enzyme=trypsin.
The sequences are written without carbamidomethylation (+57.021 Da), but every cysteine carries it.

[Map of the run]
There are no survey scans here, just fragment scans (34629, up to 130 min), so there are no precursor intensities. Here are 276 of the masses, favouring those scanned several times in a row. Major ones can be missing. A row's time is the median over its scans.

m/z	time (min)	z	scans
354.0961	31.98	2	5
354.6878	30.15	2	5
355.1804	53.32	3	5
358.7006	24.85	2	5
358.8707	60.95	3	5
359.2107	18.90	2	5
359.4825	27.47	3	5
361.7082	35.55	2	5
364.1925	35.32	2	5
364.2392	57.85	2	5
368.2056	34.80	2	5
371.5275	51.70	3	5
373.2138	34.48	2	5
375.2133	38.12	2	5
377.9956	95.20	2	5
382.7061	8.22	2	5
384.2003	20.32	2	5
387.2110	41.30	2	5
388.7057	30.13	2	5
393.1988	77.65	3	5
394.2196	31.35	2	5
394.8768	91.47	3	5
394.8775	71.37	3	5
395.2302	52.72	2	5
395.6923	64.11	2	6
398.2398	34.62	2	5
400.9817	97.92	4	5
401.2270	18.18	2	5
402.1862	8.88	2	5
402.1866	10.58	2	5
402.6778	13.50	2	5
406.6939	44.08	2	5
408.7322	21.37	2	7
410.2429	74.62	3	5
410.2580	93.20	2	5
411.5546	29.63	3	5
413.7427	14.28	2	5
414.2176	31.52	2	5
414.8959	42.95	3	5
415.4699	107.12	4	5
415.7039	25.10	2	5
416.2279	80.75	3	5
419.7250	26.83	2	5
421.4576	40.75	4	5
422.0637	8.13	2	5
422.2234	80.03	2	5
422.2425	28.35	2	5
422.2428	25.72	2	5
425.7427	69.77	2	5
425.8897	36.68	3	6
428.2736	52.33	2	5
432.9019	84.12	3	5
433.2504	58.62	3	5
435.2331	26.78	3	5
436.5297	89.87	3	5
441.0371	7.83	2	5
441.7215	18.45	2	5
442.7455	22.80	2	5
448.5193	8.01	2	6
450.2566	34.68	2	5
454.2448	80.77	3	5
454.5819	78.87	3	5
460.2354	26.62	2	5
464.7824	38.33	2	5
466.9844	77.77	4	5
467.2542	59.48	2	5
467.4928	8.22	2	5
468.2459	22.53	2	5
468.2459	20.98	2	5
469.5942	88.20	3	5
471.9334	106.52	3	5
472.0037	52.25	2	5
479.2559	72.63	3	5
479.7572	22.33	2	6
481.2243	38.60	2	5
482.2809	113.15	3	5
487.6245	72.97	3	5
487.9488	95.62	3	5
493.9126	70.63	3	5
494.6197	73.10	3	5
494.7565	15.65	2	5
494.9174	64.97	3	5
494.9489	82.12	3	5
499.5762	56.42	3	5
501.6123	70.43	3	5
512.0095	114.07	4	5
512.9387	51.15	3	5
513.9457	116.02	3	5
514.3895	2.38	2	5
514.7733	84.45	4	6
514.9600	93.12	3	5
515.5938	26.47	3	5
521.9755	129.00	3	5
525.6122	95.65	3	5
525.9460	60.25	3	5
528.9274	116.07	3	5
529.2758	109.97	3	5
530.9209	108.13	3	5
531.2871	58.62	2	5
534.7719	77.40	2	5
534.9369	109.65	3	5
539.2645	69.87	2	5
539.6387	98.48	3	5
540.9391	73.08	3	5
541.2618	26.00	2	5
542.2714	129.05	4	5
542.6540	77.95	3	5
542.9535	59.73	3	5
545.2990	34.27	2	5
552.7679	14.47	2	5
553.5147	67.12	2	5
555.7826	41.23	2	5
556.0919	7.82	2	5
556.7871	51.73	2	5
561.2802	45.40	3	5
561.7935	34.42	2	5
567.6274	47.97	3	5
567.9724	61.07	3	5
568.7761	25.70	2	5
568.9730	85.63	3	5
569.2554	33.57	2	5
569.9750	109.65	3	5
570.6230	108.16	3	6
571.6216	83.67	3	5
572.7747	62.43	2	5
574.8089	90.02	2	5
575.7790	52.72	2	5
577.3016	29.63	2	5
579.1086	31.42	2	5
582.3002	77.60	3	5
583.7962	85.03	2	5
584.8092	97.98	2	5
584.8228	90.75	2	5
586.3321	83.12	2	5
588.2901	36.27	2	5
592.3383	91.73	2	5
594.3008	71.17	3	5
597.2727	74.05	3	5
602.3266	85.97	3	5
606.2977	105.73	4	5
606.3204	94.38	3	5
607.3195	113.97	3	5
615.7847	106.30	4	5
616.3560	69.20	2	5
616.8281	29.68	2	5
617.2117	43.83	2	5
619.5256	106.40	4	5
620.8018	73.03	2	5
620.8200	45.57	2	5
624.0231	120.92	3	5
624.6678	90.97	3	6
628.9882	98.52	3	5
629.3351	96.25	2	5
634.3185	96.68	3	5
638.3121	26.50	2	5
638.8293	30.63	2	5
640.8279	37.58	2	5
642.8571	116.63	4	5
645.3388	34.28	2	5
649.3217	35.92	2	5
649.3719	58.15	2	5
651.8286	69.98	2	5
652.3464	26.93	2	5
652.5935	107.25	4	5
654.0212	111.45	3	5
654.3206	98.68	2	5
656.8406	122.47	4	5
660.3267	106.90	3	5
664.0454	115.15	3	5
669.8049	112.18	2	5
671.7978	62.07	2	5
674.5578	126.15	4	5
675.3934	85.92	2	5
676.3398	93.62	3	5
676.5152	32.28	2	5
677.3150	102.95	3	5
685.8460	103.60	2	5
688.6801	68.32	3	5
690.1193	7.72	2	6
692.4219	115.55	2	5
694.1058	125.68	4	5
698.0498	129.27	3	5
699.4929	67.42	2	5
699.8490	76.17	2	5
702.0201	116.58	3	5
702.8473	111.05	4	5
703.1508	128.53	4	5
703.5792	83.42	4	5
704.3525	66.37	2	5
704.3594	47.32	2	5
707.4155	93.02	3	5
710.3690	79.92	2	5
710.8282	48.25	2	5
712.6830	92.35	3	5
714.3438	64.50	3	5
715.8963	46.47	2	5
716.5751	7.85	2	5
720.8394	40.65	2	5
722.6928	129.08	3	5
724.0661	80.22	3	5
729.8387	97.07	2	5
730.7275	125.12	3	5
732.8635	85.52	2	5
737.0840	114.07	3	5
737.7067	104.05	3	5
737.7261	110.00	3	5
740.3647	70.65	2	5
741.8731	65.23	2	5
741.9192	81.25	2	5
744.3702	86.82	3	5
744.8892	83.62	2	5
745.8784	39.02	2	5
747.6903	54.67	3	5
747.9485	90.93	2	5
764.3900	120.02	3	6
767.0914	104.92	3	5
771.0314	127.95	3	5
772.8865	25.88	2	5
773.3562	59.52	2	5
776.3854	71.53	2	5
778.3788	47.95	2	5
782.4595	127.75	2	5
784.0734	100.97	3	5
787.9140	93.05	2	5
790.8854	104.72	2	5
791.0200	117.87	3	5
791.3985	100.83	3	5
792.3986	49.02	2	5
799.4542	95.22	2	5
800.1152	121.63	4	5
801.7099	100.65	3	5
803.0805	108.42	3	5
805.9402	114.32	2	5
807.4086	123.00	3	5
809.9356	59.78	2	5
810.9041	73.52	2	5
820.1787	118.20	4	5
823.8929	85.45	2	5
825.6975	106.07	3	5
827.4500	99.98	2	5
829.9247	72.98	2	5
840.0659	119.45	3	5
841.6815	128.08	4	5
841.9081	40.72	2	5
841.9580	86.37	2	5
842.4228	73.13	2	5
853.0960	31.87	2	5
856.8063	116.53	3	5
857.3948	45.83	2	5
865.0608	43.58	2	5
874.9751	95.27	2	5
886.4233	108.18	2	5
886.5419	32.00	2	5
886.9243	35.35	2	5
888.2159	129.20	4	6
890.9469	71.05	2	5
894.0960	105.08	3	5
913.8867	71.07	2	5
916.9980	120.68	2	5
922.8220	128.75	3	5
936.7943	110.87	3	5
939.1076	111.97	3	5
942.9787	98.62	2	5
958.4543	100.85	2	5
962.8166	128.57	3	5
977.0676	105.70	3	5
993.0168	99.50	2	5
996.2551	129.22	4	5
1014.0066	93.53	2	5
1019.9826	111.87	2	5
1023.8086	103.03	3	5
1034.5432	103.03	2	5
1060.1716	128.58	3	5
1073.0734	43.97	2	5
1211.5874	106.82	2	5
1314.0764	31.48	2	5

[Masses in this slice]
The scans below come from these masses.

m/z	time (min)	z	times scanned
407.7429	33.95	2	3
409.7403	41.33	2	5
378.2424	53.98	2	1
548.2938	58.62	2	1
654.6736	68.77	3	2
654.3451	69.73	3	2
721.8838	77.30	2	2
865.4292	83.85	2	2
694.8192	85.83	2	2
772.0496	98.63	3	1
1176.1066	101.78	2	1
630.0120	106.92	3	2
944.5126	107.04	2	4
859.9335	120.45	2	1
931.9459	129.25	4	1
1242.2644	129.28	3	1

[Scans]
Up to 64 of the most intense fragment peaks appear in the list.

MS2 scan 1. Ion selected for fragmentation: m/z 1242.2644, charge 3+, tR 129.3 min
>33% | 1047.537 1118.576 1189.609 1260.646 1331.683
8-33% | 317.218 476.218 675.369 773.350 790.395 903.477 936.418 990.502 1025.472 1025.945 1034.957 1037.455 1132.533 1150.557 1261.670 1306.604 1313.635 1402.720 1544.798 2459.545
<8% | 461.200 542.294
Interpreted peaks: 317.218 is y3, 675.369 is y6, 790.395 is y7, 903.477 is y8, 990.502 is y9, 1047.537 is y10, 1118.576 is y11, 1189.609 is y12, 1260.646 is y13, 1331.683 is y14, 1402.720 is y15, 1544.798 is y17, 476.218 is b5, 773.350 is b8, 936.418 is b9, 1037.455 is b10, 1150.557 is b11, 1132.533 is b11-H2O
Best candidate: AAGFEPEAYTLYSYAAM[+15.9949]QSIAAAAAAAGSIDTQEVAK [good, 90%]

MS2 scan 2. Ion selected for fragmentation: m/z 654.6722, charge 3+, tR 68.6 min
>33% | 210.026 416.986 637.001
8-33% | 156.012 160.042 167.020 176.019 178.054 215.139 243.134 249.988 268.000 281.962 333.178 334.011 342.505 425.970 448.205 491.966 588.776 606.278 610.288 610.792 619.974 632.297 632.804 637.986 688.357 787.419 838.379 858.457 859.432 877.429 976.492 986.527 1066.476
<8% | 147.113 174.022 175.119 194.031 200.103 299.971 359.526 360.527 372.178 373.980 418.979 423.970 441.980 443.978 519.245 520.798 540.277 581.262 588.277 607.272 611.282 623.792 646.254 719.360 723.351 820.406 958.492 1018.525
Interpreted peaks: 147.113 is y1, 333.178 is y3, 448.205 is y4, 519.245 is y5, 606.278 is y6, 719.360 is y7, 820.406 is y8, 877.429 is y9, 976.492 is y10, 688.357 is b6, 787.419 is b7, 858.457 is b8, 986.527 is b9, 859.432 is y9-H2O, 958.492 is y10-H2O
Best candidate: IKTSEEVAQVGTISAN[+0.9840]GEK [firm, 98%]

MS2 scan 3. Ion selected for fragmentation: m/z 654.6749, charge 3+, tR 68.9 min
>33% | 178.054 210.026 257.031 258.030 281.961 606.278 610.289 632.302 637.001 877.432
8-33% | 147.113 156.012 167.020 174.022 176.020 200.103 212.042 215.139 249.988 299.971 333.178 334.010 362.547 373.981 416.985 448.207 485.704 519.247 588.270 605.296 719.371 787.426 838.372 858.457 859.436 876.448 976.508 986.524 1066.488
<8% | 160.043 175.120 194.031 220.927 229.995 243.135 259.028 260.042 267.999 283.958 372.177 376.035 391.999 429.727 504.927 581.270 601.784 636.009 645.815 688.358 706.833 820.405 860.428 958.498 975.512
The same precursor as scan 2 and at about the same time. Shared peaks include scan 2's y3, y4, y5, y6, y7, y8, y9 and y10.
Interpreted peaks: 147.113 is y1, 333.178 is y3, 448.207 is y4, 519.247 is y5, 606.278 is y6, 719.371 is y7, 820.405 is y8, 877.432 is y9, 976.508 is y10, 688.358 is b6, 787.426 is b7, 858.457 is b8, 429.727 is b8²⁺, 986.524 is b9, 588.270 is y6-H2O, 859.436 is y9-H2O, 958.498 is y10-H2O
Best candidate: IKTSEEVAQVGTISAN[+0.9840]GEK [firm, 98%]

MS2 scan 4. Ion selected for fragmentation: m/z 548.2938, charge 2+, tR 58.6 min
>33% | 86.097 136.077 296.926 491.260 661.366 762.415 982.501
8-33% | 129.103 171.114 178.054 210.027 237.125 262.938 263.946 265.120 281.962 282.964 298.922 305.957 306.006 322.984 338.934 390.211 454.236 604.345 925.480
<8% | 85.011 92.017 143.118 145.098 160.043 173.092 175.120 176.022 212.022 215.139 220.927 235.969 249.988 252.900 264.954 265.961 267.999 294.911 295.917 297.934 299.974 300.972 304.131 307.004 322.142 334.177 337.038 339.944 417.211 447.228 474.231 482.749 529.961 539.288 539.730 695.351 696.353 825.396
Interpreted peaks: 175.120 is y1, 390.211 is y4, 491.260 is y5, 604.345 is y6, 661.366 is y7, 762.415 is y8, 925.480 is y9, 982.501 is y10, 171.114 is b2, 334.177 is b3, 454.236 is y9-H2O²⁺, 482.749 is y10-H2O²⁺, 417.211 is b4-H2O, 143.118 is a2, 539.288 is prec-H2O²⁺, 215.139 is LT internal, 237.125 is YT-CO internal, 265.120 is YT internal, 304.131 is GYT-H2O internal, 322.142 is GYT internal, 86.097 is Imm-L/I, 136.077 is Imm-Y
Best candidate: IGYTGLTGTGR [firm, 99%]

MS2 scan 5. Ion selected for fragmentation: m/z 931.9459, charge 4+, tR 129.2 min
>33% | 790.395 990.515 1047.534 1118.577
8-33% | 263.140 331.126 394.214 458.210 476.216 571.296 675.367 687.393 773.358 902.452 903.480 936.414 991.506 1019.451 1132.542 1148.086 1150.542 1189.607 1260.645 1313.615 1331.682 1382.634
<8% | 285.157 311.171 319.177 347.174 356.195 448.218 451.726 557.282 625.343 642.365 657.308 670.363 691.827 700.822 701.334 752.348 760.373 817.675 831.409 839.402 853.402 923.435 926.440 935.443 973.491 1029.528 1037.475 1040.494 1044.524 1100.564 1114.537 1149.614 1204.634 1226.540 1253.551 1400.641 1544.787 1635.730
Same neutral mass as scan 1, at another charge and at about the same time. Shared peaks include that scan's y8, y9, y10, y11, y12, y13, y14 and y17.
Interpreted peaks: 675.367 is y6, 790.395 is y7, 903.480 is y8, 990.515 is y9, 1047.534 is y10, 1118.577 is y11, 1189.607 is y12, 1260.645 is y13, 1331.682 is y14, 1544.787 is y17, 347.174 is b4, 476.216 is b5, 773.358 is b8, 936.414 is b9, 1150.542 is b11, 1313.615 is b12, 1400.641 is b13, 973.491 is y9-NH3, 1029.528 is y10-H2O, 1100.564 is y11-H2O, 458.210 is b5-H2O, 1019.451 is b10-H2O, 1132.542 is b11-H2O, 1382.634 is b13-H2O, 319.177 is a4, 448.218 is a5, 285.157 is AAAA internal
Best candidate: AAGFEPEAYTLYSYAAM[+15.9949]QSIAAAAAAAGSIDTQEVAK [firm, 99%]

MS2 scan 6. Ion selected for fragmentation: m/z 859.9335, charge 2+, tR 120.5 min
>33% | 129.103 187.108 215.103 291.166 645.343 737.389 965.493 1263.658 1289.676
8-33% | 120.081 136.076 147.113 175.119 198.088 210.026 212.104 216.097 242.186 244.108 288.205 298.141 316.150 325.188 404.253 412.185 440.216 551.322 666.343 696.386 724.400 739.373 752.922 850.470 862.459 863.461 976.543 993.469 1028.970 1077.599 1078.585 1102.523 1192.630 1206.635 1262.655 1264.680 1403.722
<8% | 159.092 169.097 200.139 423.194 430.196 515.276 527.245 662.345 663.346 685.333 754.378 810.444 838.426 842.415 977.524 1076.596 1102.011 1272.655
Interpreted peaks: 147.113 is y1, 291.166 is y3, 404.253 is y4, 551.322 is y5, 666.343 is y6, 737.389 is y7, 850.470 is y8, 965.493 is y9, 1078.585 is y10, 1192.630 is y11, 1289.676 is y12, 645.343 is y12²⁺, 1403.722 is y13, 215.103 is b2, 316.150 is b3, 430.196 is b4, 527.245 is b5, 754.378 is b7, 129.103 is y1-H2O, 1272.655 is y12-NH3, 298.141 is b3-H2O, 412.185 is b4-H2O, 187.108 is a2, 198.088 is TN-H2O internal, 212.104 is NP internal, 216.097 is TN internal, 325.188 is PNL internal, 440.216 is PNLD internal, 120.081 is Imm-F
Best candidate: DVTNPNLDIADFIGSK [firm, 99%]

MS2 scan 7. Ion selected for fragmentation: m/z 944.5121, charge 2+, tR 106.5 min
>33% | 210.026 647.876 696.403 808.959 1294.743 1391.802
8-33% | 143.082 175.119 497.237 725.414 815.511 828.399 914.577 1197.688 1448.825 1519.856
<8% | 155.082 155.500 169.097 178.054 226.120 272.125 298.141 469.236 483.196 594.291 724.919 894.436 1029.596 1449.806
Interpreted peaks: 175.119 is y1, 815.511 is y7, 914.577 is y8, 1029.596 is y9, 1197.688 is y11, 1294.743 is y12, 647.876 is y12²⁺, 1391.802 is y13, 696.403 is y13²⁺, 1448.825 is y14, 724.919 is y14²⁺, 1519.856 is y15, 808.959 is y16²⁺, 143.082 is b2, 272.125 is b3, 497.237 is b6, 594.291 is b7, 155.082 is GP internal, 169.097 is PA internal, 226.120 is PAG internal, 298.141 is AEP internal
Best candidate: AAEPAGPPPADVALLTEIR [firm, 99%]

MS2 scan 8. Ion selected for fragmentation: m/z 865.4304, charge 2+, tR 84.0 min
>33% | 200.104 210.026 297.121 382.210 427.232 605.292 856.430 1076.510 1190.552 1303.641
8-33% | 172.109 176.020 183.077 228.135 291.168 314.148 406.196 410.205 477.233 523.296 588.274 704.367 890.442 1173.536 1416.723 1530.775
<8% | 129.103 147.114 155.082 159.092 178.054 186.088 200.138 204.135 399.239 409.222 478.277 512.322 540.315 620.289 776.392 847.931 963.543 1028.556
Interpreted peaks: 147.114 is y1, 204.135 is y2, 291.168 is y3, 406.196 is y4, 477.233 is y5, 605.292 is y6, 704.367 is y7, 890.442 is y8, 1076.510 is y10, 1190.552 is y11, 1303.641 is y12, 1416.723 is y13, 1530.775 is y14, 200.104 is b2, 314.148 is b3, 427.232 is b4, 540.315 is b5, 129.103 is y1-H2O, 183.077 is b2-NH3, 297.121 is b3-NH3, 409.222 is b4-H2O, 410.205 is b4-NH3, 523.296 is b5-NH3, 172.109 is a2, 399.239 is a4, 512.322 is a5, 856.430 is prec-H2O²⁺, 186.088 is AN internal, 200.138 is NL-CO internal, 228.135 is NL internal, 159.092 is Imm-W
Best candidate: QANLINGEWVQADSGK [firm, 99%]

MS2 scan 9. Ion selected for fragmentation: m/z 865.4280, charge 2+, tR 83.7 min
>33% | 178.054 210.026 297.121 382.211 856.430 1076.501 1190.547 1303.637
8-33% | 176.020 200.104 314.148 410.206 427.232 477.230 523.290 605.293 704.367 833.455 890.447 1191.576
The same precursor as scan 8 and at about the same time. Shared peaks include scan 8's b4, y5, y6, y7, y8, y10, y11 and y12.
Interpreted peaks: 477.230 is y5, 605.293 is y6, 704.367 is y7, 890.447 is y8, 1076.501 is y10, 1190.547 is y11, 1303.637 is y12, 200.104 is b2, 314.148 is b3, 427.232 is b4, 297.121 is b3-NH3, 410.206 is b4-NH3, 523.290 is b5-NH3, 856.430 is prec-H2O²⁺
Best candidate: QANLINGEWVQADSGK [firm, 99%]

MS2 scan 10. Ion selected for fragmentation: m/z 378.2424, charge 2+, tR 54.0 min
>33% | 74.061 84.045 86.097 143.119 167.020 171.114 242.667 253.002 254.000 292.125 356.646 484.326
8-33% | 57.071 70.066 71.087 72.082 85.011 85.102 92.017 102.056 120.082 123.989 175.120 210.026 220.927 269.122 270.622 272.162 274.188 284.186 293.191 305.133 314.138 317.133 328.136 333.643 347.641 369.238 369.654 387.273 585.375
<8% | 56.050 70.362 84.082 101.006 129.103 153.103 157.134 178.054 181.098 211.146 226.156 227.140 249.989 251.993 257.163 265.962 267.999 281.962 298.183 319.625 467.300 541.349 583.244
Interpreted peaks: 175.120 is y1, 274.188 is y2, 387.273 is y3, 484.326 is y4, 242.667 is y4²⁺, 585.375 is y5, 293.191 is y5²⁺, 171.114 is b2, 272.162 is b3, 257.163 is y2-NH3, 467.300 is y4-NH3, 284.186 is y5-H2O²⁺, 153.103 is b2-H2O, 143.119 is a2, 369.238 is prec-H2O²⁺, 211.146 is PL internal, 70.066 is Imm-P, 72.082 is Imm-V, 74.061 is Imm-T, 86.097 is Imm-L/I
Best candidate: GLTPLVR [good, 95%]

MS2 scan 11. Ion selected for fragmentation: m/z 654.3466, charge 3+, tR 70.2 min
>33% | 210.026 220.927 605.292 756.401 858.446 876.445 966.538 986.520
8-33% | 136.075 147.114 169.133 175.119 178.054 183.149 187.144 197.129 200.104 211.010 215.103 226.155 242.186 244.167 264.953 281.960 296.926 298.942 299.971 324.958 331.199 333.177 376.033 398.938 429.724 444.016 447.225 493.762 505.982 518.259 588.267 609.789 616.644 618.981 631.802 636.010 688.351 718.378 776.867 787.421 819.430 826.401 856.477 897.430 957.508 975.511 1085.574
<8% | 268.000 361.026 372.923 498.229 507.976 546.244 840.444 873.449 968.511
Compared with scan 2, this peptide measures about 0.98 Da lighter. The peaks in common include that scan's b6, b7, b8, b9, y1 and y3. Shifted by that mass: that scan's y4 to 447.225, y5 to 518.259, y6 to 605.292, y7 to 718.378, y8 to 819.430.
Interpreted peaks: 147.114 is y1, 333.177 is y3, 447.225 is y4, 518.259 is y5, 605.292 is y6, 718.378 is y7, 819.430 is y8, 876.445 is y9, 975.511 is y10, 242.186 is b2, 688.351 is b6, 787.421 is b7, 858.446 is b8, 429.724 is b8²⁺, 986.520 is b9, 493.762 is b9²⁺, 1085.574 is b10, 588.267 is y6-NH3, 957.508 is y10-H2O, 840.444 is b8-H2O, 968.511 is b9-H2O, 200.104 is AQ internal
Best candidate: IKTSEEVAQVGTISANGEK [firm, 99%]

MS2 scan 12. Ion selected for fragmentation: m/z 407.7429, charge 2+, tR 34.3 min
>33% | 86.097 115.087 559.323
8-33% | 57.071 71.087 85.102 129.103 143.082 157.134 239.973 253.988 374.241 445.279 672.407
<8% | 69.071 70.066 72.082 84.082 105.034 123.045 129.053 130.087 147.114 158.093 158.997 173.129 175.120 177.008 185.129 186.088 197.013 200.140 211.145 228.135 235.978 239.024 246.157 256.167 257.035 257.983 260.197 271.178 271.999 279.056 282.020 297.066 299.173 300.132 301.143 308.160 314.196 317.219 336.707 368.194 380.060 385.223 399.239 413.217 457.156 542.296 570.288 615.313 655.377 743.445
Interpreted peaks: 147.114 is y1, 260.197 is y2, 317.219 is y3, 374.241 is y4, 445.279 is y5, 559.323 is y6, 672.407 is y7, 336.707 is y7²⁺, 743.445 is y8, 143.082 is b2, 256.167 is b3, 129.103 is y1-H2O, 130.087 is y1-NH3, 542.296 is y6-NH3, 655.377 is y7-NH3, 115.087 is a2, 157.134 is AI-CO internal, 158.093 is NA-CO internal, 185.129 is AI internal, 186.088 is NA internal, 200.140 is IN-CO internal, 228.135 is IN internal, 299.173 is AIN internal, 300.132 is NAGG internal, 84.082 is Imm-K-NH3, 86.097 is Imm-L/I
Best candidate: AAINAGGLK [firm, 99%]

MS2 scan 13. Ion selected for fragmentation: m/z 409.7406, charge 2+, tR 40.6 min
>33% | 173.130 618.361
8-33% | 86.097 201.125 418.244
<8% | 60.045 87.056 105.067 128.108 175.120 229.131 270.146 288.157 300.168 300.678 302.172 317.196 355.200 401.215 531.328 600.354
Interpreted peaks: 175.120 is y1, 317.196 is y3, 418.244 is y4, 531.328 is y5, 618.361 is y6, 201.125 is b2, 288.157 is b3, 229.131 is y2-NH3, 300.168 is y3-NH3, 401.215 is y4-NH3, 600.354 is y6-H2O, 300.678 is y6-H2O²⁺, 270.146 is b3-H2O, 60.045 is a1, 173.130 is a2, 302.172 is SIT internal, 86.097 is Imm-L/I
Best candidate: SISITAAR [firm, 99%]

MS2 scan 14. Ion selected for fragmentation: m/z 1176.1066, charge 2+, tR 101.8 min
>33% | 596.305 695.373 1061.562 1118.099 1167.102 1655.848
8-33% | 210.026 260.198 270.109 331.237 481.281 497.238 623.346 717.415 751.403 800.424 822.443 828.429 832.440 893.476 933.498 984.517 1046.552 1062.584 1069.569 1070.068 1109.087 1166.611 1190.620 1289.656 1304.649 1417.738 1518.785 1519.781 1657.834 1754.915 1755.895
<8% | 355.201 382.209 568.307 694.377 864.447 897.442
Interpreted peaks: none made
Best candidate: unknown

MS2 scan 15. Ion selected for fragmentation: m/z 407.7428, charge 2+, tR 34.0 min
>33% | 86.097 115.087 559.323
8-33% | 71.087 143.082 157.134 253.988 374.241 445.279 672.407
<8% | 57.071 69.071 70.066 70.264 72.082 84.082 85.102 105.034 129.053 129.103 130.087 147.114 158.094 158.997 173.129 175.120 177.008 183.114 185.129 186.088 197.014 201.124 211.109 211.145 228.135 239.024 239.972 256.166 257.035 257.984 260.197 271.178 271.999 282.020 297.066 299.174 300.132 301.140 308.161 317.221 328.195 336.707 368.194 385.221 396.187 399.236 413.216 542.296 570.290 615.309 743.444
Same precursor as scan 12 and at about the same time. Recurring here: that scan's y2, y3, y4, y5, y6, y7, y7²⁺ and y8.
Interpreted peaks: 147.114 is y1, 260.197 is y2, 317.221 is y3, 374.241 is y4, 445.279 is y5, 559.323 is y6, 672.407 is y7, 336.707 is y7²⁺, 743.444 is y8, 143.082 is b2, 256.166 is b3, 129.103 is y1-H2O, 130.087 is y1-NH3, 542.296 is y6-NH3, 328.195 is y7-NH3²⁺, 115.087 is a2, 399.236 is prec-NH3²⁺, 157.134 is AI-CO internal, 158.094 is NA-CO internal, 185.129 is AI internal, 186.088 is NA internal, 228.135 is IN internal, 299.174 is AIN internal, 300.132 is NAGG internal, 84.082 is Imm-K-NH3, 86.097 is Imm-L/I
Best candidate: AAINAGGLK [firm, 99%]

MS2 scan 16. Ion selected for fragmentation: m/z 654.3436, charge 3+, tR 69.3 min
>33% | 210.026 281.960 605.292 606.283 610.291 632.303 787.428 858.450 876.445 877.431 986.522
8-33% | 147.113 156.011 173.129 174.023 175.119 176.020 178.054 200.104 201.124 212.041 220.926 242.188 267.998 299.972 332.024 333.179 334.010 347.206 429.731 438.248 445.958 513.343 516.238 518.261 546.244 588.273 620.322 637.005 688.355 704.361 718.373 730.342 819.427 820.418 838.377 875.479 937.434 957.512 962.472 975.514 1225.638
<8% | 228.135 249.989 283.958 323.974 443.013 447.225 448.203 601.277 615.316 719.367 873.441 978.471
Same precursor as scan 11. Shared peaks include scan 11's y3, y4, y5, y6, y7, y8, y9 and y10.
Interpreted peaks: 147.113 is y1, 333.179 is y3, 447.225 is y4, 518.261 is y5, 605.292 is y6, 718.373 is y7, 819.427 is y8, 876.445 is y9, 975.514 is y10, 242.188 is b2, 688.355 is b6, 787.428 is b7, 858.450 is b8, 429.731 is b8²⁺, 986.522 is b9, 588.273 is y6-NH3, 957.512 is y10-H2O, 1225.638 is b12-H2O
Best candidate: IKTSEEVAQVGTISANGEK [firm, 99%]

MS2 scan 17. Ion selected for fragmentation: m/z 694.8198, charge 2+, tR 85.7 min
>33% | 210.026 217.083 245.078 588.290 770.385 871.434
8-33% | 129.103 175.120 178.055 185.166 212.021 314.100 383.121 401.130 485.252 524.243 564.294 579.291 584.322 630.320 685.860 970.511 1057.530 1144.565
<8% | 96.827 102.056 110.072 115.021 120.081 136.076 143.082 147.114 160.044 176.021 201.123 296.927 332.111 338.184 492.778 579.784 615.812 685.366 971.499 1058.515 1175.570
Interpreted peaks: 175.120 is y1, 338.184 is y2, 485.252 is y3, 584.322 is y4, 770.385 is y6, 871.434 is y7, 970.511 is y8, 1057.530 is y9, 1144.565 is y10, 245.078 is b2, 332.111 is b3, 314.100 is b3-H2O, 401.130 is b4-H2O, 217.083 is a2, 201.123 is VT internal, 102.056 is Imm-E, 120.081 is Imm-F, 136.076 is Imm-Y
Best candidate: DESSVTGEVFYR [firm, 99%]

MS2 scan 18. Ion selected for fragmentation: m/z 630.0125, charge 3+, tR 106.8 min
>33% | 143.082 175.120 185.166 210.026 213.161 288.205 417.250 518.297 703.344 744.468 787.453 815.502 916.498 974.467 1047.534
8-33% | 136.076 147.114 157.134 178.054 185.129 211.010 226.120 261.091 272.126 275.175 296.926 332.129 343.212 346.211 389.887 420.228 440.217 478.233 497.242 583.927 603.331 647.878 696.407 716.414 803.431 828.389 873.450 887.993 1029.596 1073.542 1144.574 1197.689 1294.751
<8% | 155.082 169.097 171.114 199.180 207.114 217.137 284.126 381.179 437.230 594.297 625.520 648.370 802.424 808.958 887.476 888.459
Same neutral mass as scan 7, in a different charge state and at about the same time. The peaks in common include that scan's y1, y7, y9, y11, y12, y12²⁺, y13²⁺ and y16²⁺.
Interpreted peaks: 175.120 is y1, 288.205 is y2, 417.250 is y3, 518.297 is y4, 744.468 is y6, 815.502 is y7, 1029.596 is y9, 1197.689 is y11, 1294.751 is y12, 647.878 is y12²⁺, 696.407 is y13²⁺, 808.958 is y16²⁺, 143.082 is b2, 272.126 is b3, 440.217 is b5, 497.242 is b6, 594.297 is b7, 974.467 is b11, 1073.542 is b12, 1144.574 is b13, 716.414 is y14-NH3²⁺, 155.082 is GP internal, 157.134 is AL-CO internal, 169.097 is PA internal, 171.114 is VA internal, 185.129 is AL internal, 226.120 is PAG internal, 284.126 is PAD internal, 381.179 is PPAD internal, 420.228 is PAGPP internal, 478.233 is PPPAD internal
Best candidate: AAEPAGPPPADVALLTEIR [firm, 99%]

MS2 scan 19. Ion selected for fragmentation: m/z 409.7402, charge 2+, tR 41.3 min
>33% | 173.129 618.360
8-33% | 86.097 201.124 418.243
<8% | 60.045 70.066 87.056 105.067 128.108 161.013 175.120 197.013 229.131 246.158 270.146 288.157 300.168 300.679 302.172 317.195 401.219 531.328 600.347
The same precursor as scan 13. Shared peaks include that scan's b2, b3, y1, y3, y4, y5 and y6.
Interpreted peaks: 175.120 is y1, 246.158 is y2, 317.195 is y3, 418.243 is y4, 531.328 is y5, 618.360 is y6, 201.124 is b2, 288.157 is b3, 229.131 is y2-NH3, 300.168 is y3-NH3, 401.219 is y4-NH3, 600.347 is y6-H2O, 300.679 is y6-H2O²⁺, 270.146 is b3-H2O, 60.045 is a1, 173.129 is a2, 302.172 is SIT internal, 86.097 is Imm-L/I
Best candidate: SISITAAR [firm, 99%]

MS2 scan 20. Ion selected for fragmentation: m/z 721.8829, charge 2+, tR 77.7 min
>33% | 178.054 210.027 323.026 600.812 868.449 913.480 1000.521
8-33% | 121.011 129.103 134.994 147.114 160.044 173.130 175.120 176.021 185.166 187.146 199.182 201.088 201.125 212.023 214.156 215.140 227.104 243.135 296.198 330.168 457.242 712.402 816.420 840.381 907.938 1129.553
Interpreted peaks: 147.114 is y1, 816.420 is y7, 913.480 is y8, 457.242 is y8²⁺, 1000.521 is y9, 1129.553 is y10, 201.125 is b2, 129.103 is y1-H2O, 296.198 is b3-H2O, 173.130 is a2, 330.168 is IES internal
Best candidate: VTIESPPLECVAK [good, 95%]

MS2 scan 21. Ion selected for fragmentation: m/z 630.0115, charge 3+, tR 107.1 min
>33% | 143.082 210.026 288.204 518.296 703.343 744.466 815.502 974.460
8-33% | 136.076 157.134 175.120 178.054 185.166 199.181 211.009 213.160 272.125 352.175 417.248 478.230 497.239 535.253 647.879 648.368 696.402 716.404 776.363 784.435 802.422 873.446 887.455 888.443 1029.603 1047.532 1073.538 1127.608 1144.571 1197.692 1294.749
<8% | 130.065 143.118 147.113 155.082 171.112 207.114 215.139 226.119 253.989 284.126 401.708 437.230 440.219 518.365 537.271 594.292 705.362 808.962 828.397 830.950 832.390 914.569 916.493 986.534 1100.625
The same precursor as scan 18 and at about the same time. The peaks in common include that scan's y6, y7, y9, y11, y12, y12²⁺, y13²⁺ and y16²⁺.
Interpreted peaks: 175.120 is y1, 288.204 is y2, 417.248 is y3, 518.296 is y4, 744.466 is y6, 815.502 is y7, 914.569 is y8, 1029.603 is y9, 1197.692 is y11, 1294.749 is y12, 647.879 is y12²⁺, 696.402 is y13²⁺, 808.962 is y16²⁺, 143.082 is b2, 272.125 is b3, 440.219 is b5, 497.239 is b6, 594.292 is b7, 974.460 is b11, 1073.538 is b12, 1144.571 is b13, 716.404 is y14-NH3²⁺, 143.118 is VA-CO internal, 155.082 is GP internal, 171.112 is VA internal, 215.139 is LT internal, 226.119 is PAG internal, 284.126 is PAD internal, 478.230 is PPPAD internal
Best candidate: AAEPAGPPPADVALLTEIR [firm, 99%]

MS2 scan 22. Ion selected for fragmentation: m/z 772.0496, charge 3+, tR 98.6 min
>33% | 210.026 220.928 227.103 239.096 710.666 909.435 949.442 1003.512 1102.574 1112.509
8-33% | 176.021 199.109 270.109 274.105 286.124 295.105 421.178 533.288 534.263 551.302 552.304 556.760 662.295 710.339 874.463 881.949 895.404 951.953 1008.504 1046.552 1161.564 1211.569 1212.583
Interpreted peaks: 874.463 is y9, 1003.512 is y10, 1102.574 is y11, 881.949 is y17²⁺, 551.302 is b5, 949.442 is b9, 1112.509 is b10, 556.760 is b10²⁺, 1211.569 is b11, 421.178 is b4-NH3, 533.288 is b5-H2O, 534.263 is b5-NH3, 552.304 is b5 isotope
Best candidate: HQATLPEGDYVVEADLGDAGKK with an M+1 precursor [good, 90%]

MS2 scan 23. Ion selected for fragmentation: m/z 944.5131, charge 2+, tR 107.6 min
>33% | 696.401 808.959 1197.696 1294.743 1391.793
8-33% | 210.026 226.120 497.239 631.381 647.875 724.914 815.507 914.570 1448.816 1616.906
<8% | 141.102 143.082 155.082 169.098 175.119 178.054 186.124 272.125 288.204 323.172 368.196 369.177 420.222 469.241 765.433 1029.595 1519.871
Same neutral mass as scan 21, in a different charge state and at about the same time. Shared peaks include scan 21's y7, y8, y9, y11, y12, y12²⁺, y13²⁺ and y16²⁺.
Interpreted peaks: 175.119 is y1, 288.204 is y2, 631.381 is y5, 815.507 is y7, 914.570 is y8, 1029.595 is y9, 1197.696 is y11, 1294.743 is y12, 647.875 is y12²⁺, 1391.793 is y13, 696.401 is y13²⁺, 1448.816 is y14, 724.914 is y14²⁺, 1519.871 is y15, 1616.906 is y16, 808.959 is y16²⁺, 143.082 is b2, 272.125 is b3, 369.177 is b4, 497.239 is b6, 469.241 is a6, 141.102 is PA-CO internal, 155.082 is GP internal, 169.098 is PA internal, 226.120 is PAG internal, 323.172 is PAGP internal
Best candidate: AAEPAGPPPADVALLTEIR [firm, 99%]

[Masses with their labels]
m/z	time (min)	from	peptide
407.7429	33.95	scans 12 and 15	AAINAGGLK
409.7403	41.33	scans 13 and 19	SISITAAR
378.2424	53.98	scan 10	GLTPLVR
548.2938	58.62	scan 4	IGYTGLTGTGR
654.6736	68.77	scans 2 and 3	IKTSEEVAQVGTISAN[+0.9840]GEK
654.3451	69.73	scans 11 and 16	IKTSEEVAQVGTISANGEK
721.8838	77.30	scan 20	VTIESPPLECVAK
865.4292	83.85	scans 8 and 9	QANLINGEWVQADSGK
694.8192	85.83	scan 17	DESSVTGEVFYR
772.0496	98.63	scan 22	HQATLPEGDYVVEADLGDAGKK with an M+1 precursor
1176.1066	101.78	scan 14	no label
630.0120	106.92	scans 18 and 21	AAEPAGPPPADVALLTEIR
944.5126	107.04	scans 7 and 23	AAEPAGPPPADVALLTEIR
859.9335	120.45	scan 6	DVTNPNLDIADFIGSK
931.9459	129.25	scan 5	AAGFEPEAYTLYSYAAM[+15.9949]QSIAAAAAAAGSIDTQEVAK
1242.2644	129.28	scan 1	AAGFEPEAYTLYSYAAM[+15.9949]QSIAAAAAAAGSIDTQEVAK